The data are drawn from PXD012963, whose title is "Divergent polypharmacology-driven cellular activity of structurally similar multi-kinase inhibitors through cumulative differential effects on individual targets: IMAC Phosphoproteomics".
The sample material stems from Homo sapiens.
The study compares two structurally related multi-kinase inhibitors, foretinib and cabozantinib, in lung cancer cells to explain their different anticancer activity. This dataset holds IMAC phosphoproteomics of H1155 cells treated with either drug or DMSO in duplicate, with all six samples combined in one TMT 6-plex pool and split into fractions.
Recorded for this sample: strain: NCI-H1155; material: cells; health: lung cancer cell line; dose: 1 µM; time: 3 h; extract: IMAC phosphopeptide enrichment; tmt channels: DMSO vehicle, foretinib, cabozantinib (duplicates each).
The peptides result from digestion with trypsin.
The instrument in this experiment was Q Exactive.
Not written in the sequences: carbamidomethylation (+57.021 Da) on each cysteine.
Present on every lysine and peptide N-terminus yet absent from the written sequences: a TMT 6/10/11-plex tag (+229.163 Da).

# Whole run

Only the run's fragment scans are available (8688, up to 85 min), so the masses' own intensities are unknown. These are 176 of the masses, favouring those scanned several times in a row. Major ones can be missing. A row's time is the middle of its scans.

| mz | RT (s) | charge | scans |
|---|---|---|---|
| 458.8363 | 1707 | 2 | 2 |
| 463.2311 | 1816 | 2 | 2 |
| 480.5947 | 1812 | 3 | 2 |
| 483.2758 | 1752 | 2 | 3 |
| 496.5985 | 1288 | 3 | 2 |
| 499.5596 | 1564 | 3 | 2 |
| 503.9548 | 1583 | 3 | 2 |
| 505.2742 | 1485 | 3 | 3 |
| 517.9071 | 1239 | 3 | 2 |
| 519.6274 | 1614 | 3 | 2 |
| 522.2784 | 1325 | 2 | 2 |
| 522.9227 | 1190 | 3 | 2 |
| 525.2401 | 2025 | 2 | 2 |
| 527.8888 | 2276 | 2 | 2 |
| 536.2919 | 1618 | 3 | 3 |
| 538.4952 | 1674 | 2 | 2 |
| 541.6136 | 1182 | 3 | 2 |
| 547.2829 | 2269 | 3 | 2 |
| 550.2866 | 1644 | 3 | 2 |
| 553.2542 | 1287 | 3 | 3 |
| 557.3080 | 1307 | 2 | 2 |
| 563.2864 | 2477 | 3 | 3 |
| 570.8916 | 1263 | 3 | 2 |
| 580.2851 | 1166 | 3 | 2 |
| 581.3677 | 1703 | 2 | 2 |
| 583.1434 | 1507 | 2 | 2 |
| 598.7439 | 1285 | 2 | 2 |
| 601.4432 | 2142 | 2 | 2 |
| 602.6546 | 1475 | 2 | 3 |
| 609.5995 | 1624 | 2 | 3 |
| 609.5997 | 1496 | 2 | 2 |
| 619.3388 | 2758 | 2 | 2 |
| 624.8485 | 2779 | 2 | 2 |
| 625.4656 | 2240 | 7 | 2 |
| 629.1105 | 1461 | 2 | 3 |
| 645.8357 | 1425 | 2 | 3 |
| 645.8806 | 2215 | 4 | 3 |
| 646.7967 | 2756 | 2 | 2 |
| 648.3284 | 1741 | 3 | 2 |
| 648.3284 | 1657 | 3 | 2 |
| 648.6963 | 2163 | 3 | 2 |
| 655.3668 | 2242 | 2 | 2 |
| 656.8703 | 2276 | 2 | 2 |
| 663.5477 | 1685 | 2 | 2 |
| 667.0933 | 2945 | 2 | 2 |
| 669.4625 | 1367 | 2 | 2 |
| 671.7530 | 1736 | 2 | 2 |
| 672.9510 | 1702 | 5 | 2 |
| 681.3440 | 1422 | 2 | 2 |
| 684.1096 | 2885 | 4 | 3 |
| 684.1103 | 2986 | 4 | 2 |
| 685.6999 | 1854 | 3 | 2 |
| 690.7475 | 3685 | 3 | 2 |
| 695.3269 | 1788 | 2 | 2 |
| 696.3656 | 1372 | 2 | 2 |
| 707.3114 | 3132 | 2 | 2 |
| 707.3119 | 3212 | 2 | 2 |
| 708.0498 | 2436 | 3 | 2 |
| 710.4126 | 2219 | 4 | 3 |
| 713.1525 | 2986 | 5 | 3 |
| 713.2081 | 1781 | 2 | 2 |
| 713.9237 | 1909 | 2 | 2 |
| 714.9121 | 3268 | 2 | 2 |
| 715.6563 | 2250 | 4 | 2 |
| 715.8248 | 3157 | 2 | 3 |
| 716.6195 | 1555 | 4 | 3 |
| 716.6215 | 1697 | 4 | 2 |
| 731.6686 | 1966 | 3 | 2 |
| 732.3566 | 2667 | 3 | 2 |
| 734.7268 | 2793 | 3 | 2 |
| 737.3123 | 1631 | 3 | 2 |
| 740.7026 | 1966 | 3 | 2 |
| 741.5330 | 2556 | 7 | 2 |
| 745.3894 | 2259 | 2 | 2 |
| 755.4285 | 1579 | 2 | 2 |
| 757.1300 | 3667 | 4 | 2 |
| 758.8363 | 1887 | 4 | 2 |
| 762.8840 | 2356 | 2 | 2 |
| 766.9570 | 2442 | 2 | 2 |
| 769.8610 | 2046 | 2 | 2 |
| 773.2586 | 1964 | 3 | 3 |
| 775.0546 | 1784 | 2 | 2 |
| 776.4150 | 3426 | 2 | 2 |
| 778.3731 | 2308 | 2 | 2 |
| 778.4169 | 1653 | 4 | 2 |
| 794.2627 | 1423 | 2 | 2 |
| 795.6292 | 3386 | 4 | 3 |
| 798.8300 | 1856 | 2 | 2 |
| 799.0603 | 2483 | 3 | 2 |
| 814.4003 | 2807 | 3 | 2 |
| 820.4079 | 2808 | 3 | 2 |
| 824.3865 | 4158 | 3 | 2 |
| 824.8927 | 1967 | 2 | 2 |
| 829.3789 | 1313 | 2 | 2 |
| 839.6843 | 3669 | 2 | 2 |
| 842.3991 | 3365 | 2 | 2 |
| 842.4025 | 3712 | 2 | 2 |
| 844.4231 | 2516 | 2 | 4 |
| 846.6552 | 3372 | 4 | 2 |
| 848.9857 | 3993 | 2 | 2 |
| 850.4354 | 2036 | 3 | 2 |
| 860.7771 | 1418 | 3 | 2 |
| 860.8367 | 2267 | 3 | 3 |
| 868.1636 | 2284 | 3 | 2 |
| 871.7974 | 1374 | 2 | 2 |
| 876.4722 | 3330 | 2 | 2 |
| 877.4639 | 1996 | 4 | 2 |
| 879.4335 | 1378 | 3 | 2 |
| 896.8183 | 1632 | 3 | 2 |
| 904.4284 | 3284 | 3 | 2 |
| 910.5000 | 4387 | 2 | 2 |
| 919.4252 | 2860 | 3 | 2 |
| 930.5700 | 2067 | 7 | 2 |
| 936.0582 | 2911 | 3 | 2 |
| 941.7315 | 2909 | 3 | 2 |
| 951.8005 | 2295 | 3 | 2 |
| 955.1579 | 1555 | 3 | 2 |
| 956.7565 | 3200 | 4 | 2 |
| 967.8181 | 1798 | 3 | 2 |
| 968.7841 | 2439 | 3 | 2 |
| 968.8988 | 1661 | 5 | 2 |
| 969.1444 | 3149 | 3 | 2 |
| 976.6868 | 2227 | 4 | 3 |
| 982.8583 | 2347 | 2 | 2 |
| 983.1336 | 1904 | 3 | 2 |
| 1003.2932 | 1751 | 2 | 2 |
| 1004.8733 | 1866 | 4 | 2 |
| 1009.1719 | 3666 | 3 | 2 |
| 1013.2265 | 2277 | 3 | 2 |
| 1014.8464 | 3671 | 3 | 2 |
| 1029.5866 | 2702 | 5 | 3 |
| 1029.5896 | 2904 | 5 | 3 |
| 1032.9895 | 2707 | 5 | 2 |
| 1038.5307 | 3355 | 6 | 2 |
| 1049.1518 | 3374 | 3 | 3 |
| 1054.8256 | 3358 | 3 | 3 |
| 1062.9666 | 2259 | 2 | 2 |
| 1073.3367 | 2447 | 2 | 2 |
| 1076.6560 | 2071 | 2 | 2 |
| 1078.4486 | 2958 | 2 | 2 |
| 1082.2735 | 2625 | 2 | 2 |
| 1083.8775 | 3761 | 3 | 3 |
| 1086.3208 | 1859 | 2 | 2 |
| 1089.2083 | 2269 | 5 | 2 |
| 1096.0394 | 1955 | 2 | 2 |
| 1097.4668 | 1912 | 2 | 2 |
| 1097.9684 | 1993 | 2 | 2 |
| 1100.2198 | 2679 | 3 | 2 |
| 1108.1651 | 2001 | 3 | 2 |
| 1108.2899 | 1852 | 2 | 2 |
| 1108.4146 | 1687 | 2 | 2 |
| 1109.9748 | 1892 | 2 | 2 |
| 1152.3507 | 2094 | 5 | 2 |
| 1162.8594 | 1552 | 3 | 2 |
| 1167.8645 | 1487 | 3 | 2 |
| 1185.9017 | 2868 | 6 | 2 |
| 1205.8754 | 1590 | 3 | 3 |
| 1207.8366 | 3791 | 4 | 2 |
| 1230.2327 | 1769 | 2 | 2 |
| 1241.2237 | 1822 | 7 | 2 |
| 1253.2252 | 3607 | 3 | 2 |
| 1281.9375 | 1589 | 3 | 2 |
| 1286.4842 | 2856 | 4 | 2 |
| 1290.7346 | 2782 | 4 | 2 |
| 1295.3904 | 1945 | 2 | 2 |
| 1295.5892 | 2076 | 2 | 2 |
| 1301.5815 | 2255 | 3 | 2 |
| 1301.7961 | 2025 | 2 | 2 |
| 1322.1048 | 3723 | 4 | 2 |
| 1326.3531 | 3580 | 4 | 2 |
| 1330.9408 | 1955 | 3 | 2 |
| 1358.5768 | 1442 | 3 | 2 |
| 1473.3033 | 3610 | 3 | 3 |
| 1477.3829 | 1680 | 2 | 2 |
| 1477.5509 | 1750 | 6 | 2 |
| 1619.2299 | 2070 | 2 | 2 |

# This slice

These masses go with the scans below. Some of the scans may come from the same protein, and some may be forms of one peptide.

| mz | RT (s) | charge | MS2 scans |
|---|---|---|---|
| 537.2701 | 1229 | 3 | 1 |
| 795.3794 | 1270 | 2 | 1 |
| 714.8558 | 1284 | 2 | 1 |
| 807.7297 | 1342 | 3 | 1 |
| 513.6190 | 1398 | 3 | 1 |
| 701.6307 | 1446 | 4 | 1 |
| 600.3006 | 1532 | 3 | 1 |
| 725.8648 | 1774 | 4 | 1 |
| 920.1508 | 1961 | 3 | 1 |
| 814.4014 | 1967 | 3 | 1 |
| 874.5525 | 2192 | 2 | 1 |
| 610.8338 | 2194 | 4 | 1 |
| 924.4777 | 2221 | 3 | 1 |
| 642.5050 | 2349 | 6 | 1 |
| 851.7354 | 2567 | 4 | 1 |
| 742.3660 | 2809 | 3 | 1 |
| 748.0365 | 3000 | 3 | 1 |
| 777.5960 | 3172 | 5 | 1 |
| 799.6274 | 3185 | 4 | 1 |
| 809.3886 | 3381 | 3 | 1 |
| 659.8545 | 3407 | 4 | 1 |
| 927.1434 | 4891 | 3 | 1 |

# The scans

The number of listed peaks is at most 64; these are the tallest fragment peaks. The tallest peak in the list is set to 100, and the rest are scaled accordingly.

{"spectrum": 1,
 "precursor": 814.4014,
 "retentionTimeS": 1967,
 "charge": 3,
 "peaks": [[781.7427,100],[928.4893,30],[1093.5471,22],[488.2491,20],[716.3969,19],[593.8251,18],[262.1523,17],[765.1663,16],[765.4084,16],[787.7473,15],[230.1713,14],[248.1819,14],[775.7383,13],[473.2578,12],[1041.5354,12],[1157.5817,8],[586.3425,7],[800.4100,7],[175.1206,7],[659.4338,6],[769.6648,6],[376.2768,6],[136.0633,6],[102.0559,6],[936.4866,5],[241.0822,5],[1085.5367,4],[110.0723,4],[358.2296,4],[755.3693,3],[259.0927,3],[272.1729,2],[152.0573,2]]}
Assignments:
* 175.1206 = y1 +R
* 262.1523 = y2 +S
* 488.2491 = y4 +PE
* 358.2296 = b1 +Q
* 473.2578 = b2 +D
* 586.3425 = b3 +I
* 1157.5817 = b8
* 593.8251 = y9-98^2
* 928.4893 = b13-98^2
* 1041.5354 = b15-98^2
* 781.7427 = precursor-98^3
* 102.0559 = imm E
* 230.1713 = tag ion
Leading candidate: QDIMPEVDKQSGS(ph)PESR
Certainty: 80%
Not ruled out: QDIMPEVDKQS(ph)GSPESR [10%]
The doubt is over which residue is modified.
From: Nuclear receptor coactivator 7 (NCOA7, Q8NI08)

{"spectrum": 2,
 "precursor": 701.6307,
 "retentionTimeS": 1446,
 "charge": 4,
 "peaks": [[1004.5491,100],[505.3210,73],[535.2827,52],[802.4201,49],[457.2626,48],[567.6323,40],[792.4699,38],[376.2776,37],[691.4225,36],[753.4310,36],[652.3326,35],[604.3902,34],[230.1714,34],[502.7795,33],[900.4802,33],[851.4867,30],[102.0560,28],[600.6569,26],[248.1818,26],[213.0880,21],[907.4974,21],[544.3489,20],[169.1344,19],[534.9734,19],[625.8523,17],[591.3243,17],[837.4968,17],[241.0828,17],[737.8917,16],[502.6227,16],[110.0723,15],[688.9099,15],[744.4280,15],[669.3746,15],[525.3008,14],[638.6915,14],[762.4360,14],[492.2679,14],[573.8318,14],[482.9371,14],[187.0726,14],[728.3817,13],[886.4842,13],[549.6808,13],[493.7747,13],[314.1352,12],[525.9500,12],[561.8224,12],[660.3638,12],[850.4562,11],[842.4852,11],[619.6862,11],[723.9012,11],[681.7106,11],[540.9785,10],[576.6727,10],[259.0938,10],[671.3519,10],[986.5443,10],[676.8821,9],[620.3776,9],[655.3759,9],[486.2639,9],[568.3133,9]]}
Assignments:
* 376.2776 = y1 +K
* 505.3210 = y2 +E
* 604.3902 = y3 +V
* 691.4225 = y4 +S
* 792.4699 = y5 +T
* 907.4974 = y6 +D
* 1004.5491 = y7 +P
* 502.7795 = y7^2
* 561.8224 = b6^2
* 625.8523 = b7^2 +Q
* 669.3746 = b8^2 +S
* 737.8917 = b9^2 +H
* 492.2679 = b9^3
* 802.4201 = b10^2 +E
* 535.2827 = b10^3
* 567.6323 = b11^3 +P
* 900.4802 = b12^2 +V
* 600.6569 = b12^3
* 671.3519 = b14^3 +PD
* 986.5443 = y7-18
* 493.7747 = y7-18^2
* 457.2626 = b3-98
* 620.3776 = b8-98^2
* 660.3638 = b8-18^2
* 688.9099 = b9-98^2
* 753.4310 = b10-98^2
* 851.4867 = b12-98^2
* 213.0880 = int. PD
* 314.1352 = int. PDT
* 102.0560 = imm E
* 110.0723 = imm H
* 230.1714 = tag ion
Leading candidate: ASS(ph)PIKQSHEPVPDTSVEK
Certainty: 80%
Not ruled out: AS(ph)SPIKQSHEPVPDTSVEK [15%]
The doubt is over which residue is modified.
From: YEATS domain-containing protein 2 (YEATS2, Q9ULM3)

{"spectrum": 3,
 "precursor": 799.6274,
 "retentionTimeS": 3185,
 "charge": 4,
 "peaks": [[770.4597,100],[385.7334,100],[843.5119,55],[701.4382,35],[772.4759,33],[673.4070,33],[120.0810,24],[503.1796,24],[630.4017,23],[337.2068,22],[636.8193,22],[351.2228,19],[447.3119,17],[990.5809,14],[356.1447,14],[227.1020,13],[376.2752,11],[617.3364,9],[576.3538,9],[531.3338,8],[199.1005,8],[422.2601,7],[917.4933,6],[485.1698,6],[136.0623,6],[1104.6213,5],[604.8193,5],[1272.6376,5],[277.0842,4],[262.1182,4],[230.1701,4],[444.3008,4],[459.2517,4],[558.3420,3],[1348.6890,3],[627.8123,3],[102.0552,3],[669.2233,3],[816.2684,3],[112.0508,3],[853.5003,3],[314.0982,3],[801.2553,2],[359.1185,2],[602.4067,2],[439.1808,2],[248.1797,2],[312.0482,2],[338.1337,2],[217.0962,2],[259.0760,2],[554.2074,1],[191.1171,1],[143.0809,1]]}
Assignments:
* 444.3008 = b2 +TL
* 531.3338 = b3 +S
* 630.4017 = b4 +V
* 701.4382 = b5 +A
* 772.4759 = b6 +A
* 843.5119 = b7 +A
* 990.5809 = b8 +F
* 1104.6213 = b9 +N
* 1348.6890 = b11 +ED
* 602.4067 = a4
* 338.1337 = int. EPE-18
* 356.1447 = int. EPE
* 359.1185 = int. NED
* 558.3420 = int. EAK
* 102.0552 = imm E
* 120.0810 = imm F
* 230.1701 = tag ion
Leading candidate: TLSVAAAFNEDEDSEPEEMPPEAKM
Certainty: 90%
Not ruled out: none found
From: PEST proteolytic signal-containing nuclear protein (PCNP, Q8WW12)

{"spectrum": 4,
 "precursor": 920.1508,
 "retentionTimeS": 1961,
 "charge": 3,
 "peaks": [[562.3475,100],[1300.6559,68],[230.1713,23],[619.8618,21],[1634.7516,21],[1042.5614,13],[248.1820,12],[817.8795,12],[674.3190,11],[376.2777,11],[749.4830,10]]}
Assignments:
* 376.2777 = y1 +K
* 749.4830 = y4 +PLY
* 562.3475 = y7^2 +FRA
* 619.8618 = y8^2 +D
* 1042.5614 = y13^2
* 674.3190 = b4
* 1634.7516 = b10
* 817.8795 = b10^2
* 230.1713 = tag ion
Leading candidate: AEEDEDKEDDFRAPLYK at M+1
Certainty: 90%
Not ruled out: none found
From: Palmitoyltransferase ZDHHC5 (ZDHHC5, Q9C0B5)

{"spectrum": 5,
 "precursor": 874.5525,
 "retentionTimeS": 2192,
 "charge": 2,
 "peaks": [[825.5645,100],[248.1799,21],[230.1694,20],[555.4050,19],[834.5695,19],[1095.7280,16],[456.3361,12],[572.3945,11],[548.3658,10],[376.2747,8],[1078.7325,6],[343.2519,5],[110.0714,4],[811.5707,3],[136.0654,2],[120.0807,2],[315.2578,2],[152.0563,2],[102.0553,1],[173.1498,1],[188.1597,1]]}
Assignments:
* 376.2747 = y1 +K
* 572.3945 = y3 +PV
* 343.2519 = b1 +I
* 456.3361 = b2 +L
* 555.4050 = b3 +V
* 1095.7280 = y6-98
* 548.3658 = y6-98^2
* 1078.7325 = b6-98
* 315.2578 = a1
* 825.5645 = precursor-98^2
* 230.1694 = tag ion
Leading candidate: ILVPKS(ph)PVK
Certainty: 99%
Not ruled out: none found
From: Chromodomain Y-like protein (CDYL, Q9Y232)

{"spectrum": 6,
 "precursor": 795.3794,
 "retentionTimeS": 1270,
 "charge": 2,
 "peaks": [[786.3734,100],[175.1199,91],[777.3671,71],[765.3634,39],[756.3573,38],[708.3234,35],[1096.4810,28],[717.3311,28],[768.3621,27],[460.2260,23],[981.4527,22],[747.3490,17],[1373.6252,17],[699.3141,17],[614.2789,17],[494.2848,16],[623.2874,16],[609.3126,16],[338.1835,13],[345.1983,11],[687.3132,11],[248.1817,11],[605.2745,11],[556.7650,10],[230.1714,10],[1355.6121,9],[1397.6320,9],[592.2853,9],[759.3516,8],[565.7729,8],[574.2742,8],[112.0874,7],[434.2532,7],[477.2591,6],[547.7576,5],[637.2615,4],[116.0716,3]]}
Assignments:
* 175.1199 = y1 +R
* 494.2848 = y3 +YR
* 609.3126 = y4 +D
* 565.7729 = y8^2
* 345.1983 = b1 +D
* 460.2260 = b2 +D
* 623.2874 = b3 +Y
* 981.4527 = b6 +SRD
* 1096.4810 = b7 +D
* 708.3234 = b9^2 +YR
* 477.2591 = y3-17
* 592.2853 = y4-17
* 556.7650 = y8-18^2
* 614.2789 = y9-18^2
* 605.2745 = b3-18
* 1397.6320 = b9-18
* 699.3141 = b9-18^2
* 786.3734 = precursor-18^2
* 112.0874 = imm R-17
* 230.1714 = tag ion
Leading candidate: DDYSRDDYRR
Certainty: 99%
Not ruled out: none found
From: Eukaryotic translation initiation factor 4B (EIF4B, P23588)

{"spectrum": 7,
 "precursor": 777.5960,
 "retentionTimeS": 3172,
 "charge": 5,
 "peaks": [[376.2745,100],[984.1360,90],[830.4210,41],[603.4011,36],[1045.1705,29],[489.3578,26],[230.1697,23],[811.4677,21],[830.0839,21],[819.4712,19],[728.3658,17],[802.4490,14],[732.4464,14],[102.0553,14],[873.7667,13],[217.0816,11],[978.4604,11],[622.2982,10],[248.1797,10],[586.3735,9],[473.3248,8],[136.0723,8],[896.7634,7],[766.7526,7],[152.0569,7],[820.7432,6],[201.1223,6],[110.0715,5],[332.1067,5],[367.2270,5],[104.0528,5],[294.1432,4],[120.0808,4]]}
Assignments:
* 376.2745 = y1 +K
* 489.3578 = y2 +I
* 603.4011 = y3 +N
* 732.4464 = y4 +E
* 819.4712 = y5 +S
* 367.2270 = b1 +H
* 811.4677 = b10^2
* 830.0839 = b16^3
* 873.7667 = b17^3 +M
* 984.1360 = b20^3 +SED
* 586.3735 = y3-17
* 802.4490 = y5-17
* 201.1223 = int. LS
* 217.0816 = int. SE
* 332.1067 = int. SED
* 102.0553 = imm E
* 104.0528 = imm M
* 110.0715 = imm H
* 230.1697 = tag ion
* 830.4210 = b16^3 isotope
Leading candidate: HLEEQIAKVDREYEECMSEDLSENIK at M+2
Certainty: 90%
Not ruled out: none found
From: Kinetochore protein NDC80 homolog (NDC80, O14777)

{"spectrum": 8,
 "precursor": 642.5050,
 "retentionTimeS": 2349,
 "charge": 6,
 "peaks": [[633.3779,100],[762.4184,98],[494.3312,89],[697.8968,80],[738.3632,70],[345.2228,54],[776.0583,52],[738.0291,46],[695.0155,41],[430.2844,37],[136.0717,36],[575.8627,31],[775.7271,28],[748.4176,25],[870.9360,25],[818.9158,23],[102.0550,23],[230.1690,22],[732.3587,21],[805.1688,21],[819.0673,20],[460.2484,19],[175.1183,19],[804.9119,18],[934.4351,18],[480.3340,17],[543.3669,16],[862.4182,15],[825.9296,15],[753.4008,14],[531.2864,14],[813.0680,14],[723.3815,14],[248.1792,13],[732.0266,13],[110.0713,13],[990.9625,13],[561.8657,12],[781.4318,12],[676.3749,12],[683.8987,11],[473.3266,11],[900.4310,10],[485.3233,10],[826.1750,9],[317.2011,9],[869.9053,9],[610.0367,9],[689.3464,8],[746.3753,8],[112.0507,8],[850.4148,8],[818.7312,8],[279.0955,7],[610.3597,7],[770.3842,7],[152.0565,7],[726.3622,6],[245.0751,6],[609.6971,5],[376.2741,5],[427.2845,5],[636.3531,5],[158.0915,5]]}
Assignments:
* 175.1183 = y1 +R
* 345.2228 = y3 +GL
* 460.2484 = y4 +D
* 531.2864 = y5 +A
* 746.3753 = y8 +GGT
* 870.9360 = y16^2
* 695.0155 = y19^3 +GER
* 738.0291 = y20^3 +E
* 775.7271 = y21^3 +L
* 818.7312 = y22^3 +E
* 317.2011 = b1 +S
* 430.2844 = b2 +I
* 543.3669 = b3 +L
* 494.3312 = b5^2 +SK
* 575.8627 = b6^2 +Y
* 633.3779 = b7^2 +D
* 697.8968 = b8^2 +E
* 762.4184 = b9^2 +E
* 158.0915 = y1-17
* 862.4182 = y16-17^2
* 485.3233 = b5-18^2
* 245.0751 = int. DE
* 279.0955 = int. YD
* 636.3531 = int. KYD
* 723.3815 = int. SKYD
* 102.0550 = imm E
* 110.0713 = imm H
* 230.1690 = tag ion
* 738.3632 = y20^3 isotope
* 776.0583 = y21^3 isotope
* 819.0673 = y22^3 isotope
Leading candidate: SILSKYDEELEGERPHSFRLEQGGTADGLR at M+2
Certainty: 98%
Not ruled out: none found
From: U4/U6.U5 tri-snRNP-associated protein 1 (SART1, O43290)

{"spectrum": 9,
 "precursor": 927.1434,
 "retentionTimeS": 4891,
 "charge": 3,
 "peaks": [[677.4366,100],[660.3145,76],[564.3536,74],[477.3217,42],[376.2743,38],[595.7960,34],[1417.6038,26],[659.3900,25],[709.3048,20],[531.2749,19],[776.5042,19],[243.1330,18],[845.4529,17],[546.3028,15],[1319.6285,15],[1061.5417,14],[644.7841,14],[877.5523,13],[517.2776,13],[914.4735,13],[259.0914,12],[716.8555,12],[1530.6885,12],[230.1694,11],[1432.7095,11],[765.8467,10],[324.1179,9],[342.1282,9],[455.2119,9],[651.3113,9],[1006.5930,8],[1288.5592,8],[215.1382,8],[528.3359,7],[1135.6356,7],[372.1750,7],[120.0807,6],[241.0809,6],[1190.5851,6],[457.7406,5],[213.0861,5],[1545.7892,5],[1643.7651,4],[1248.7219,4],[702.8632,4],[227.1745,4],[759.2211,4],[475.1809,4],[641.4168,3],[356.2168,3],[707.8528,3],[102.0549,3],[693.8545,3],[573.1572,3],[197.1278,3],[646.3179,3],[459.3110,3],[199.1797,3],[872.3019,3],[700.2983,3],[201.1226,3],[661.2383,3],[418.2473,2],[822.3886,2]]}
Assignments:
* 376.2743 = y1 +K
* 477.3217 = y2 +T
* 564.3536 = y3 +S
* 677.4366 = y4 +I
* 776.5042 = y5 +V
* 877.5523 = y6 +T
* 1006.5930 = y7 +E
* 1135.6356 = y8 +E
* 1248.7219 = y9 +L
* 418.2473 = b2 +TS
* 546.3028 = b3 +Q
* 659.3900 = b4 +I
* 845.4529 = b6 +GE
* 1288.5592 = b9 +S(ph)FE
* 1417.6038 = b10 +E
* 1530.6885 = b11 +I
* 1643.7651 = b12 +L
* 459.3110 = y2-18
* 914.4735 = b7-98
* 1061.5417 = b8-98
* 1190.5851 = b9-98
* 1319.6285 = b10-98
* 1432.7095 = b11-98
* 1545.7892 = b12-98
* 199.1797 = int. IL-28
* 201.1226 = int. TV
* 215.1382 = int. EI-28
* 227.1745 = int. IL
* 241.0809 = int. EE-18
* 243.1330 = int. EI
* 259.0914 = int. EE
* 356.2168 = int. EIL
* 372.1750 = int. EEI
* 573.1572 = int. ES(ph)FE
* 102.0549 = imm E
* 120.0807 = imm F
* 230.1694 = tag ion
Leading candidate: TSQIGES(ph)FEEILEETVISTK at M+1
Certainty: 99%
Not ruled out: none found
From: Alpha-internexin (INA, Q16352)

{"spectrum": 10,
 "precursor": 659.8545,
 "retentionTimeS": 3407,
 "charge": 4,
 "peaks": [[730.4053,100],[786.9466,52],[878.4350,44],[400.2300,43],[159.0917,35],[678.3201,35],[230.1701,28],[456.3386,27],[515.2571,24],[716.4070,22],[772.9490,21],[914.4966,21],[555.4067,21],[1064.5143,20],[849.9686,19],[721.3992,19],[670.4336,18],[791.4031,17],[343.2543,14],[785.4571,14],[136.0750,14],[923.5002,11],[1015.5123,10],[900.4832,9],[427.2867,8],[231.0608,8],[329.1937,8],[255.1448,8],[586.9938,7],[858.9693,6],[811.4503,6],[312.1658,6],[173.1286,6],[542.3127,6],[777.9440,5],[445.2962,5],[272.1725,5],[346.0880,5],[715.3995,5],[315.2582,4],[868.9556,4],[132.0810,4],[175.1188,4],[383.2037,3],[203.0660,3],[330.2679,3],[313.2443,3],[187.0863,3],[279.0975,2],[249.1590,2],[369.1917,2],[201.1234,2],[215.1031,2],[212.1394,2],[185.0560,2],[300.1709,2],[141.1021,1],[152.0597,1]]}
Assignments:
* 175.1188 = y1 +R
* 272.1725 = y2 +P
* 329.1937 = y3 +G
* 400.2300 = y4 +A
* 515.2571 = y5 +D
* 678.3201 = y6 +Y
* 791.4031 = y7 +L
* 878.4350 = y8 +S
* 1064.5143 = y9 +W
* 811.4503 = y12^2 +SKI
* 868.9556 = y13^2 +D
* 343.2543 = b1 +I
* 456.3386 = b2 +I
* 555.4067 = b3 +V
* 670.4336 = b4 +D
* 785.4571 = b5 +D
* 900.4832 = b6 +D
* 1015.5123 = b7 +D
* 730.4053 = b9^2 +SK
* 786.9466 = b10^2 +I
* 923.5002 = b12^2 +WS
* 255.1448 = y2-17
* 312.1658 = y3-17
* 383.2037 = y4-17
* 721.3992 = b9-18^2
* 777.9440 = b10-18^2
* 914.4966 = b12-18^2
* 315.2582 = a1
* 173.1286 = int. SL-28
* 185.0560 = int. DS-18
* 201.1234 = int. SL
* 203.0660 = int. DS
* 215.1031 = int. VD
* 231.0608 = int. DD
* 279.0975 = int. YD
* 300.1709 = int. IW
* 346.0880 = int. DDD
* 427.2867 = int. SK-18
* 445.2962 = int. SK
* 136.0750 = imm Y
* 159.0917 = imm W
* 230.1701 = tag ion
Leading candidate: IIVDDDDSKIWSLYDAGPR
Certainty: 99%
Not ruled out: none found
From: Maspardin (SPG21, Q9NZD8)

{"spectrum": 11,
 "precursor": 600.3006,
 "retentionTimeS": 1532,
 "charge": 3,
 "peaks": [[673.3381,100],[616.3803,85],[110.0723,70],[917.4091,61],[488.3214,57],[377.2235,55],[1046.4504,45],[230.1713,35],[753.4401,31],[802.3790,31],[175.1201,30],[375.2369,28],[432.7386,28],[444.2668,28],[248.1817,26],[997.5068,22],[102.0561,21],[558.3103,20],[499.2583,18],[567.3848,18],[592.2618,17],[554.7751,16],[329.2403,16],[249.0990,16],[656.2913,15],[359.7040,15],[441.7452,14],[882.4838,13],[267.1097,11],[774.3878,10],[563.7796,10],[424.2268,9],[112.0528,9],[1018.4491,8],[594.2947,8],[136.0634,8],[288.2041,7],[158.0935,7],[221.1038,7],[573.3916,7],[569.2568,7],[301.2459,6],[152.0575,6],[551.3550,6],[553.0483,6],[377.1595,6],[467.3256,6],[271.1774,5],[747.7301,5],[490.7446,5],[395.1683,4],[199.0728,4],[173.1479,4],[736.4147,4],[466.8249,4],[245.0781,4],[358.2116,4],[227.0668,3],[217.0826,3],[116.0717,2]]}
Assignments:
* 175.1201 = y1 +R
* 288.2041 = y2 +L
* 375.2369 = y3 +S
* 488.3214 = y4 +L
* 616.3803 = y5 +Q
* 753.4401 = y6 +H
* 377.2235 = y6^2
* 882.4838 = y7 +E
* 441.7452 = y7^2
* 997.5068 = y8 +N(deam)
* 499.2583 = y8^2
* 563.7796 = y9^2 +E
* 329.2403 = b1 +V
* 444.2668 = b2 +D
* 558.3103 = b3 +N
* 673.3381 = b4 +D
* 802.3790 = b5 +E
* 917.4091 = b6 +N(deam)
* 1046.4504 = b7 +E
* 592.2618 = b8^2 +H
* 656.2913 = b9^2 +Q
* 158.0935 = y1-17
* 271.1774 = y2-17
* 358.2116 = y3-17
* 736.4147 = y6-17
* 432.7386 = y7-18^2
* 490.7446 = y8-17^2
* 554.7751 = y9-18^2
* 301.2459 = a1
* 774.3878 = a5
* 594.2947 = precursor-18^3
* 217.0826 = int. DE-28
* 227.0668 = int. DE-18
* 245.0781 = int. DE
* 249.0990 = int. EH-18
* 267.1097 = int. EH
* 377.1595 = int. EHQ-18
* 395.1683 = int. EHQ
* 102.0561 = imm E
* 110.0723 = imm H
* 230.1713 = tag ion
Leading candidate: VDNDEN(deam)EHQLSLR
Certainty: 99%
Not ruled out: none found
From: Nucleophosmin (NPM1, P06748)

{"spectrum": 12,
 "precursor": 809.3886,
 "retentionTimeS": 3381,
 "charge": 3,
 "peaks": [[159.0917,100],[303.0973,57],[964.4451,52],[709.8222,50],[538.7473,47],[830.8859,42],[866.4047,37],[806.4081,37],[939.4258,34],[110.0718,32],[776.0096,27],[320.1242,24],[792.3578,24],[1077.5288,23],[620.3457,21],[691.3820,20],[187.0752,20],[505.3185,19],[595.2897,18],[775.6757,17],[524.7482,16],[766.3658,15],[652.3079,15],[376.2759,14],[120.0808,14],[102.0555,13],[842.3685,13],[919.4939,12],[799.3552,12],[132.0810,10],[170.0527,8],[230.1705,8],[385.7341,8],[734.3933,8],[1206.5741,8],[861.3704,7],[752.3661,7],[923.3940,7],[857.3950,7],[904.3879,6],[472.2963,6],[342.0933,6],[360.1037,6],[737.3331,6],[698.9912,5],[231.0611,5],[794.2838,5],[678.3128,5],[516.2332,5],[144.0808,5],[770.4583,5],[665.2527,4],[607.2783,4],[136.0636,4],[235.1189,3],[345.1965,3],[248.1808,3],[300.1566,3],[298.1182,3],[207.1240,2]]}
Assignments:
* 376.2759 = y1 +K
* 505.3185 = y2 +E
* 620.3457 = y3 +D
* 691.3820 = y4 +A
* 806.4081 = y5 +D
* 919.4939 = y6 +L
* 472.2963 = b2 +EI
* 734.3933 = b4 +FD
* 964.4451 = b6 +DD
* 1077.5288 = b7 +L
* 1206.5741 = b8 +E
* 300.1566 = int. DAL
* 342.0933 = int. EDD-18
* 360.1037 = int. EDD
* 102.0555 = imm E
* 120.0808 = imm F
* 230.1705 = tag ion
Leading candidate: EIFDDDLEDDALDADEK
Certainty: 99%
Not ruled out: none found
From: DNA polymerase alpha catalytic subunit (POLA1, P09884)

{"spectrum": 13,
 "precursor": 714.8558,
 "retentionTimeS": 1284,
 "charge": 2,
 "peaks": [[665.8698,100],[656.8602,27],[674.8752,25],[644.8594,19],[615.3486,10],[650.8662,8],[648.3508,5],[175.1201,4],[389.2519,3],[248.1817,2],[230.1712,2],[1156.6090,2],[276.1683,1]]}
Assignments:
* 175.1201 = y1 +R
* 276.1683 = y2 +T
* 389.2519 = y3 +L
* 615.3486 = y5 +PE
* 1156.6090 = b9-98
* 665.8698 = precursor-98^2
* 230.1712 = tag ion
Leading candidate: SSRSS(ph)PELTR
Certainty: 50%
Not ruled out: S(ph)SRSSPELTR [15%]; SS(ph)RSSPELTR [10%]; SSRS(ph)SPELTR [10%]
The doubt is over which residue is modified.
From: Serine/arginine repetitive matrix protein 2 (SRRM2, Q9UQ35)

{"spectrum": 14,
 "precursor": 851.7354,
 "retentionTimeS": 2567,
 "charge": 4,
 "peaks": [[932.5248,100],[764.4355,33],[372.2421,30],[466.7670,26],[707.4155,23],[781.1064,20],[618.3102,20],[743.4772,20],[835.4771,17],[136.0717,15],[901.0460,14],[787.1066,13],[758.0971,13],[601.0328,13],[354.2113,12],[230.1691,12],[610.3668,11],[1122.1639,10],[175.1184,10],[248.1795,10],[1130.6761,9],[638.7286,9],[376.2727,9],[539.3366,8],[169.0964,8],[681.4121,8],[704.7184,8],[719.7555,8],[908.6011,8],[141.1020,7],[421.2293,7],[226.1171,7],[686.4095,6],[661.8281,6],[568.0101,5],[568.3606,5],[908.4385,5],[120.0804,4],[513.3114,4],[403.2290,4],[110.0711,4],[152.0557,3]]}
Assignments:
* 175.1184 = y1 +R
* 513.3114 = y4 +PQI
* 610.3668 = y5 +P
* 707.4155 = y6 +P
* 354.2113 = y6^2
* 764.4355 = y7 +G
* 835.4771 = y8 +A
* 932.5248 = y9 +P
* 466.7670 = y9^2
* 421.2293 = b3^2 +SKS(ph)
* 568.0101 = b9^3
* 901.0460 = b10^2 +V
* 601.0328 = b10^3
* 638.7286 = b11^3 +I
* 681.4121 = b12^3 +Q
* 719.7555 = b13^3 +D
* 758.0971 = b14^3 +D
* 787.1066 = b15^3 +S
* 743.4772 = b3-98
* 372.2421 = b3-98^2
* 908.6011 = b11-98^2
* 141.1020 = int. PA-28
* 169.0964 = int. PA
* 226.1171 = int. PQ
* 230.1691 = tag ion
Leading candidate: SKS(ph)PPKVPIVIQDDSLPAGPPPQIR
Certainty: 85%
Not ruled out: S(ph)KSPPKVPIVIQDDSLPAGPPPQIR [10%]
The doubt is over which residue is modified.
From: SUZ RNA-binding domain-containing (SZRD1, Q7Z422)

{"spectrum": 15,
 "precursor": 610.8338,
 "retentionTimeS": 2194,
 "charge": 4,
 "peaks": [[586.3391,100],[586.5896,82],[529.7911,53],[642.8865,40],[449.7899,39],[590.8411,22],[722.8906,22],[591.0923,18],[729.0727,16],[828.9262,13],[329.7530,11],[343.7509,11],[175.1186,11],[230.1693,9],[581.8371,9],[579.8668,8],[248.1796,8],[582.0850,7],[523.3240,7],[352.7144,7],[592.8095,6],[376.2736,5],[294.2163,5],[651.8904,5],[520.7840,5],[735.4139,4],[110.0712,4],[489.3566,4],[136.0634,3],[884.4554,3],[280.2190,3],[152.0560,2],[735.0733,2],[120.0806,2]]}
Assignments:
* 175.1186 = y1 +R
* 352.7144 = y4^2 +GKD
* 529.7911 = y8^2
* 294.2163 = b1^2 +K
* 343.7509 = b2^2 +V
* 449.7899 = b4^2 +PD
* 523.3240 = b5^2 +F
* 579.8668 = b6^2 +L
* 520.7840 = y8-18^2
* 592.8095 = y10-98^2
* 722.8906 = y12-98^2
* 828.9262 = y14-98^2
* 642.8865 = b8-98^2
* 586.3391 = precursor-98^4
* 120.0806 = imm F
* 230.1693 = tag ion
* 586.5896 = precursor-98^4 isotope
Leading candidate: KVPDFLGS(ph)PGAEGKDR
Certainty: 99%
Not ruled out: none found
From: Intraflagellar transport protein 140 homolog (IFT140, Q96RY7)

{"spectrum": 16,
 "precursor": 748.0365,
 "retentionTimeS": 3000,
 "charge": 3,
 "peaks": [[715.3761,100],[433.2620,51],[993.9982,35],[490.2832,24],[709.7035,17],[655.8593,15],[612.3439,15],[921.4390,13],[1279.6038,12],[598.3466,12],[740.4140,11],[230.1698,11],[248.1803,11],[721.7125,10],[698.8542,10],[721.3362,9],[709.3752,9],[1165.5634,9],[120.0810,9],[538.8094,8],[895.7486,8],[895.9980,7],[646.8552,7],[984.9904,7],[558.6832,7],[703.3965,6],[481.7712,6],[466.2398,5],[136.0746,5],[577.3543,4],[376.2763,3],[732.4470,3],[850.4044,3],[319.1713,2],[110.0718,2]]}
Assignments:
* 319.1713 = y3 +GSR
* 466.2398 = y4 +F
* 433.2620 = b3^2 +YKD
* 490.2832 = b4^2 +N
* 538.8094 = b5^2 +P
* 612.3439 = b6^2 +F
* 655.8593 = b7^2 +S
* 921.4390 = y9-98
* 1165.5634 = y11-98
* 1279.6038 = y12-98
* 481.7712 = b4-17^2
* 646.8552 = b7-18^2
* 703.3965 = b8-18^2
* 715.3761 = precursor-98^3
* 120.0810 = imm F
* 136.0746 = imm Y
* 230.1698 = tag ion
Leading candidate: YKDNPFSLGES(ph)FGSR
Certainty: 80%
Not ruled out: YKDNPFS(ph)LGESFGSR [20%]
The doubt is over which residue is modified.
From: ADP-ribosylation factor GTPase-activating protein 2 (ARFGAP2, Q8N6H7)

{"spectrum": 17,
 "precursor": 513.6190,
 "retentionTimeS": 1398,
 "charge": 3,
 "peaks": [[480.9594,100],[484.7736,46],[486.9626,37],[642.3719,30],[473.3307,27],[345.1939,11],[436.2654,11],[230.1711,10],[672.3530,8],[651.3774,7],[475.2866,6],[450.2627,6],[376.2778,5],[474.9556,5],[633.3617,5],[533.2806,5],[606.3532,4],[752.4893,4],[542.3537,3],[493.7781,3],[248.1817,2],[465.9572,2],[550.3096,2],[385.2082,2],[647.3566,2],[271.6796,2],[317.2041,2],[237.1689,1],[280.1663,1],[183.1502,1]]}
Assignments:
* 376.2778 = y1 +K
* 473.3307 = y2 +P
* 237.1689 = y2^2
* 317.2041 = b1 +S
* 533.2806 = b3 +SE
* 345.1939 = b4^2 +R
* 450.2627 = b6^2 +PL
* 542.3537 = y3-98
* 271.6796 = y3-98^2
* 752.4893 = y5-98
* 672.3530 = b4-17
* 385.2082 = b5-17^2
* 484.7736 = b7-98^2
* 480.9594 = precursor-98^3
* 230.1711 = tag ion
Leading candidate: SSERPLS(ph)PK
Certainty: 99%
Not ruled out: none found
From: Rho guanine nucleotide exchange factor 6 (ARHGEF6, Q15052)

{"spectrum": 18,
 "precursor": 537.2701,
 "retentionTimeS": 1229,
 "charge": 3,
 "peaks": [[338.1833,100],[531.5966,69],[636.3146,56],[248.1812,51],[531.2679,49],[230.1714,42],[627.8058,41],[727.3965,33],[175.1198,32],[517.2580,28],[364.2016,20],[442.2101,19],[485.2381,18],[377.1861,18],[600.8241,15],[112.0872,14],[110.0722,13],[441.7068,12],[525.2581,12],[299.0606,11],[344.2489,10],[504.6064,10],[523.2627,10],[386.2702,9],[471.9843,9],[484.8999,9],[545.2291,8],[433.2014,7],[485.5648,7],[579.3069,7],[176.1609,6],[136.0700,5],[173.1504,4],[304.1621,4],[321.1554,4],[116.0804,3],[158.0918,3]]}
Assignments:
* 175.1198 = y1 +R
* 338.1833 = y2 +Y
* 377.1861 = y6^2
* 441.7068 = y7^2 +E
* 386.2702 = b1 +R
* 727.3965 = b4 +PED
* 364.2016 = b4^2
* 636.3146 = b9^2
* 158.0918 = y1-17
* 321.1554 = y2-17
* 627.8058 = b9-17^2
* 112.0872 = imm R-17
* 230.1714 = tag ion
* 442.2101 = y7^2 isotope
Leading candidate: RPEDESGRDYR at M+1
Certainty: 99%
Not ruled out: none found
From: Regulator of nonsense transcripts 3B (UPF3B, Q9BZI7)

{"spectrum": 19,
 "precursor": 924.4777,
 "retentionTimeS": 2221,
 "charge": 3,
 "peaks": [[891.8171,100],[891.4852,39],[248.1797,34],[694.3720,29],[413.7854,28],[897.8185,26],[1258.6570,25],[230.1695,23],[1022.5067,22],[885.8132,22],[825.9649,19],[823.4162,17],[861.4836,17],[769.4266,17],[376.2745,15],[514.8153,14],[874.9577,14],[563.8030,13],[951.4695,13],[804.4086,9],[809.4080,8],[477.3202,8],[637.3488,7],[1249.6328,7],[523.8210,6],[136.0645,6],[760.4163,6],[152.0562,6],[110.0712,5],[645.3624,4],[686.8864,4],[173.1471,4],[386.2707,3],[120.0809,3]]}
Assignments:
* 376.2745 = y1 +K
* 477.3202 = y2 +T
* 637.3488 = y3 +C
* 694.3720 = y4 +G
* 823.4162 = y5 +E
* 951.4695 = y6 +Q
* 1022.5067 = y7 +A
* 386.2707 = b1 +R
* 563.8030 = b5^2
* 874.9577 = b10^2
* 413.7854 = b3-98^2
* 514.8153 = b5-98^2
* 645.3624 = b7-98^2
* 769.4266 = b9-98^2
* 809.4080 = b9-18^2
* 825.9649 = b10-98^2
* 861.4836 = b11-98^2
* 891.4852 = precursor-98^3
* 120.0809 = imm F
* 230.1695 = tag ion
* 891.8171 = precursor-98^3 isotope
Leading candidate: RKT(ph)SDFNTFLAQEGCTK at M+1
Certainty: 85%
Not ruled out: RKTS(ph)DFNTFLAQEGCTK at M+1 [10%]
The doubt is over which residue is modified.
From: Cysteine and histidine-rich domain-containing protein 1 (CHORDC1, Q9UHD1)

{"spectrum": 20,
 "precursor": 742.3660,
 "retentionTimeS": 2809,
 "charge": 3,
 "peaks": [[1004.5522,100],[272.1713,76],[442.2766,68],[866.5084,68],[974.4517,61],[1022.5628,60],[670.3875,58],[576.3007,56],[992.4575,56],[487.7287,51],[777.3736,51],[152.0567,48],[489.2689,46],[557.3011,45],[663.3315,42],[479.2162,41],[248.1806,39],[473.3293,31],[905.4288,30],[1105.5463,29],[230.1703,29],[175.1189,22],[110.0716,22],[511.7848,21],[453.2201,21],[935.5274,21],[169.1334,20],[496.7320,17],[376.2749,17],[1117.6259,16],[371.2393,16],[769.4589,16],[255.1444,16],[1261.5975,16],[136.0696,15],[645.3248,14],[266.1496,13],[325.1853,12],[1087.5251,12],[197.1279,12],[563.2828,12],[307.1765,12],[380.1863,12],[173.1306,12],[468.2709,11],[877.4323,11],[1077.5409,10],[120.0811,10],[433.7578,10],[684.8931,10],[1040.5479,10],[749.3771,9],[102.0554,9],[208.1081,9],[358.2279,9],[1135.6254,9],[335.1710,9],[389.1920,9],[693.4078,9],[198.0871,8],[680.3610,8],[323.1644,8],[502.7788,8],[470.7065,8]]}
Assignments:
* 175.1189 = y1 +R
* 272.1713 = y2 +P
* 371.2393 = y3 +V
* 442.2766 = y4 +A
* 557.3011 = y5 +D
* 670.3875 = y6 +L
* 769.4589 = y7 +V
* 866.5084 = y8 +P
* 433.7578 = y8^2
* 358.2279 = b2 +AG
* 489.2689 = b3 +M
* 576.3007 = b4 +S
* 663.3315 = b5 +S
* 777.3736 = b6 +N
* 905.4288 = b7 +Q
* 992.4575 = b8 +S
* 1105.5463 = b9 +I
* 255.1444 = y2-17
* 935.5274 = y9-98
* 468.2709 = y9-98^2
* 1022.5628 = y10-98
* 511.7848 = y10-98^2
* 645.3248 = b5-18
* 974.4517 = b8-18
* 1261.5975 = b11-98
* 749.3771 = a6
* 877.4323 = a7
* 169.1334 = int. PV-28
* 197.1279 = int. PV
* 230.1703 = tag ion
Leading candidate: AGMSSNQSISS(ph)PVLDAVPR
Certainty: 98%
Not ruled out: none found
From: Serine/arginine repetitive matrix protein 2 (SRRM2, Q9UQ35)

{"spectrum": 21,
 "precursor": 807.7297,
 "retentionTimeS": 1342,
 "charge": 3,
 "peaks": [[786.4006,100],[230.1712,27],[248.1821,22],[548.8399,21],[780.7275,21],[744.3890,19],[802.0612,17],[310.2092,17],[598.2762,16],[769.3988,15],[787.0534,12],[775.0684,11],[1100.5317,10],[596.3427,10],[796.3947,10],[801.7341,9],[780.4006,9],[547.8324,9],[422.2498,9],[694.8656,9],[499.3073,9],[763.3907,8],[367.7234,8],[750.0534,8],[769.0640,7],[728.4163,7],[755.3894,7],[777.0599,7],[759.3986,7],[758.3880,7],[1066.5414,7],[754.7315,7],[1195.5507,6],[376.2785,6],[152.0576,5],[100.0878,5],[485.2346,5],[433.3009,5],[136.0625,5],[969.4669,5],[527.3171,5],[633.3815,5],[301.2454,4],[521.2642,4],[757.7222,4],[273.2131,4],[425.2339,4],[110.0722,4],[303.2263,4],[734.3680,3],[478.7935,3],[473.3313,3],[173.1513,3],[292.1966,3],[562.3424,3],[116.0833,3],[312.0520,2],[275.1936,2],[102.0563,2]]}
Assignments:
* 376.2785 = y1 +K
* 310.2092 = y3^2 +SR
* 367.7234 = y4^2 +D
* 425.2339 = y5^2 +D
* 969.4669 = b6
* 485.2346 = b6^2
* 786.4006 = precursor-64^3
* 801.7341 = precursor-18^3
* 802.0612 = precursor-17^3
* 102.0563 = imm E
* 110.0722 = imm H
* 230.1712 = tag ion
Leading candidate: HREDSDVEM(ox)VEDDSRK
Certainty: 90%
Not ruled out: none found
From: DNA mismatch repair protein Mlh1 (MLH1, P40692)

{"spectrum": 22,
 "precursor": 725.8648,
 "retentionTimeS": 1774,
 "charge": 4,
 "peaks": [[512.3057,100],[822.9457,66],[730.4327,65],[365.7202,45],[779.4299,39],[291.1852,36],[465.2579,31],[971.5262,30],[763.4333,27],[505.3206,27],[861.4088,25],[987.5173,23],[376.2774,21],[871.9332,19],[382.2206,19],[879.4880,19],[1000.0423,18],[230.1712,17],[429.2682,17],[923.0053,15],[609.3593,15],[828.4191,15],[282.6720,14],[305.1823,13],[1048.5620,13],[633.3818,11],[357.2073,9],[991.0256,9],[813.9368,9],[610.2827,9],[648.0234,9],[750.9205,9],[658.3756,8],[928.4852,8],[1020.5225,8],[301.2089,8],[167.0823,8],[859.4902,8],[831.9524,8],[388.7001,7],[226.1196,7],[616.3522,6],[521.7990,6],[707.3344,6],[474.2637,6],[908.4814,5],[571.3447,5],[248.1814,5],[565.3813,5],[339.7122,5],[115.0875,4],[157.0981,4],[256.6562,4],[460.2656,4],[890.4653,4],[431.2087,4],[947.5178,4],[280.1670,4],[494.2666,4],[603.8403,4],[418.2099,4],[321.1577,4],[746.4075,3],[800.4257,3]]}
Assignments:
* 376.2774 = y1 +K
* 505.3206 = y2 +E
* 633.3818 = y3 +Q
* 730.4327 = y4 +P
* 365.7202 = y4^2
* 890.4653 = y5 +C
* 987.5173 = y6 +P
* 494.2666 = y6^2
* 828.4191 = y10^2
* 871.9332 = y11^2 +S
* 928.4852 = y12^2 +L
* 1020.5225 = y14^2 +PS
* 301.2089 = b1 +A
* 429.2682 = b2 +Q
* 610.2827 = b3 +T(ph)
* 707.3344 = b4 +P
* 861.4088 = b6 +PG
* 616.3522 = y3-17
* 357.2073 = y4-17^2
* 750.9205 = y9-98^2
* 779.4299 = y10-98^2
* 822.9457 = y11-98^2
* 879.4880 = y12-98^2
* 923.0053 = y13-98^2
* 971.5262 = y14-98^2
* 1000.0423 = y15-98^2
* 1048.5620 = y16-98^2
* 512.3057 = b3-98
* 609.3593 = b4-98
* 763.4333 = b6-98
* 947.5178 = b8-98
* 908.4814 = b14-98^2
* 226.1196 = int. PQ
* 230.1712 = tag ion
Leading candidate: AQT(ph)PPGPSLSGSKS(ph)PCPQEK
Certainty: 70%
Not ruled out: AQT(ph)PPGPSLSGS(ph)KSPCPQEK [30%]
The doubt is over which residue is modified.
From: Serine/arginine repetitive matrix protein 2 (SRRM2, Q9UQ35)

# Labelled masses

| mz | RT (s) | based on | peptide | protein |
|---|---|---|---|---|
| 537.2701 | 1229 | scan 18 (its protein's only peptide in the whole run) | RPEDESGRDYR at M+1 | UPF3B (rests on one peptide) |
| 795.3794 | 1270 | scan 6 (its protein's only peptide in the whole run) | DDYSRDDYRR | EIF4B (rests on one peptide) |
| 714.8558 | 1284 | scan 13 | SSRSS(ph)PELTR (site uncertain) | SRRM2 |
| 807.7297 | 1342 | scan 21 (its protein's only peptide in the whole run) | HREDSDVEM(ox)VEDDSRK | MLH1 (rests on one peptide) |
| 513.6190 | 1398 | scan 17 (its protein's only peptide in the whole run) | SSERPLS(ph)PK | ARHGEF6 (rests on one peptide) |
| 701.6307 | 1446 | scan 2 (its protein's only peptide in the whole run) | ASS(ph)PIKQSHEPVPDTSVEK (site uncertain) | YEATS2 (rests on one peptide) |
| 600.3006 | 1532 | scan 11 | VDNDEN(deam)EHQLSLR | NPM1 |
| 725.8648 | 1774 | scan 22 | AQT(ph)PPGPSLSGSKS(ph)PCPQEK (site uncertain) | SRRM2 |
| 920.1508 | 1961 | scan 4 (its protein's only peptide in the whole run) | AEEDEDKEDDFRAPLYK at M+1 | ZDHHC5 (rests on one peptide) |
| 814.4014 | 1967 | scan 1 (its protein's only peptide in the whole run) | QDIMPEVDKQSGS(ph)PESR (site uncertain) | NCOA7 (rests on one peptide) |
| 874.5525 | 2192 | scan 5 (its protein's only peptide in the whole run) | ILVPKS(ph)PVK | CDYL (rests on one peptide) |
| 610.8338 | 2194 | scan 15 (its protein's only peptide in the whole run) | KVPDFLGS(ph)PGAEGKDR | IFT140 (rests on one peptide) |
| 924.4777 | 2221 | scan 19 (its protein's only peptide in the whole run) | RKT(ph)SDFNTFLAQEGCTK at M+1 (site uncertain) | CHORDC1 (rests on one peptide) |
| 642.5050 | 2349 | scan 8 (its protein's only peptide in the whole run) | SILSKYDEELEGERPHSFRLEQGGTADGLR at M+2 | SART1 (rests on one peptide) |
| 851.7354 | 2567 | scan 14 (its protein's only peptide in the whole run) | SKS(ph)PPKVPIVIQDDSLPAGPPPQIR (site uncertain) | SZRD1 (rests on one peptide) |
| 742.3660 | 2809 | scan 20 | AGMSSNQSISS(ph)PVLDAVPR | SRRM2 |
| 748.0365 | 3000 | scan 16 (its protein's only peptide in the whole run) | YKDNPFSLGES(ph)FGSR (site uncertain) | ARFGAP2 (rests on one peptide) |
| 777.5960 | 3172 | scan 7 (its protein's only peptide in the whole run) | HLEEQIAKVDREYEECMSEDLSENIK at M+2 | NDC80 (rests on one peptide) |
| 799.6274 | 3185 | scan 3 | TLSVAAAFNEDEDSEPEEMPPEAKM | PCNP |
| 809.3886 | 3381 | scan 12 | EIFDDDLEDDALDADEK | POLA1 |
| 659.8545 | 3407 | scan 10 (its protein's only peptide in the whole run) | IIVDDDDSKIWSLYDAGPR | SPG21 (rests on one peptide) |
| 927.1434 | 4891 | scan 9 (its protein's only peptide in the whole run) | TSQIGES(ph)FEEILEETVISTK at M+1 | INA (rests on one peptide) |

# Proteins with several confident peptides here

- Scans 13, 20 and 22: 3 peptides of Serine/arginine repetitive matrix protein 2 (SRRM2, Q9UQ35). These scans cover residues 1001-1020, 1394-1412 and 1690-1699 of its 2752 residues.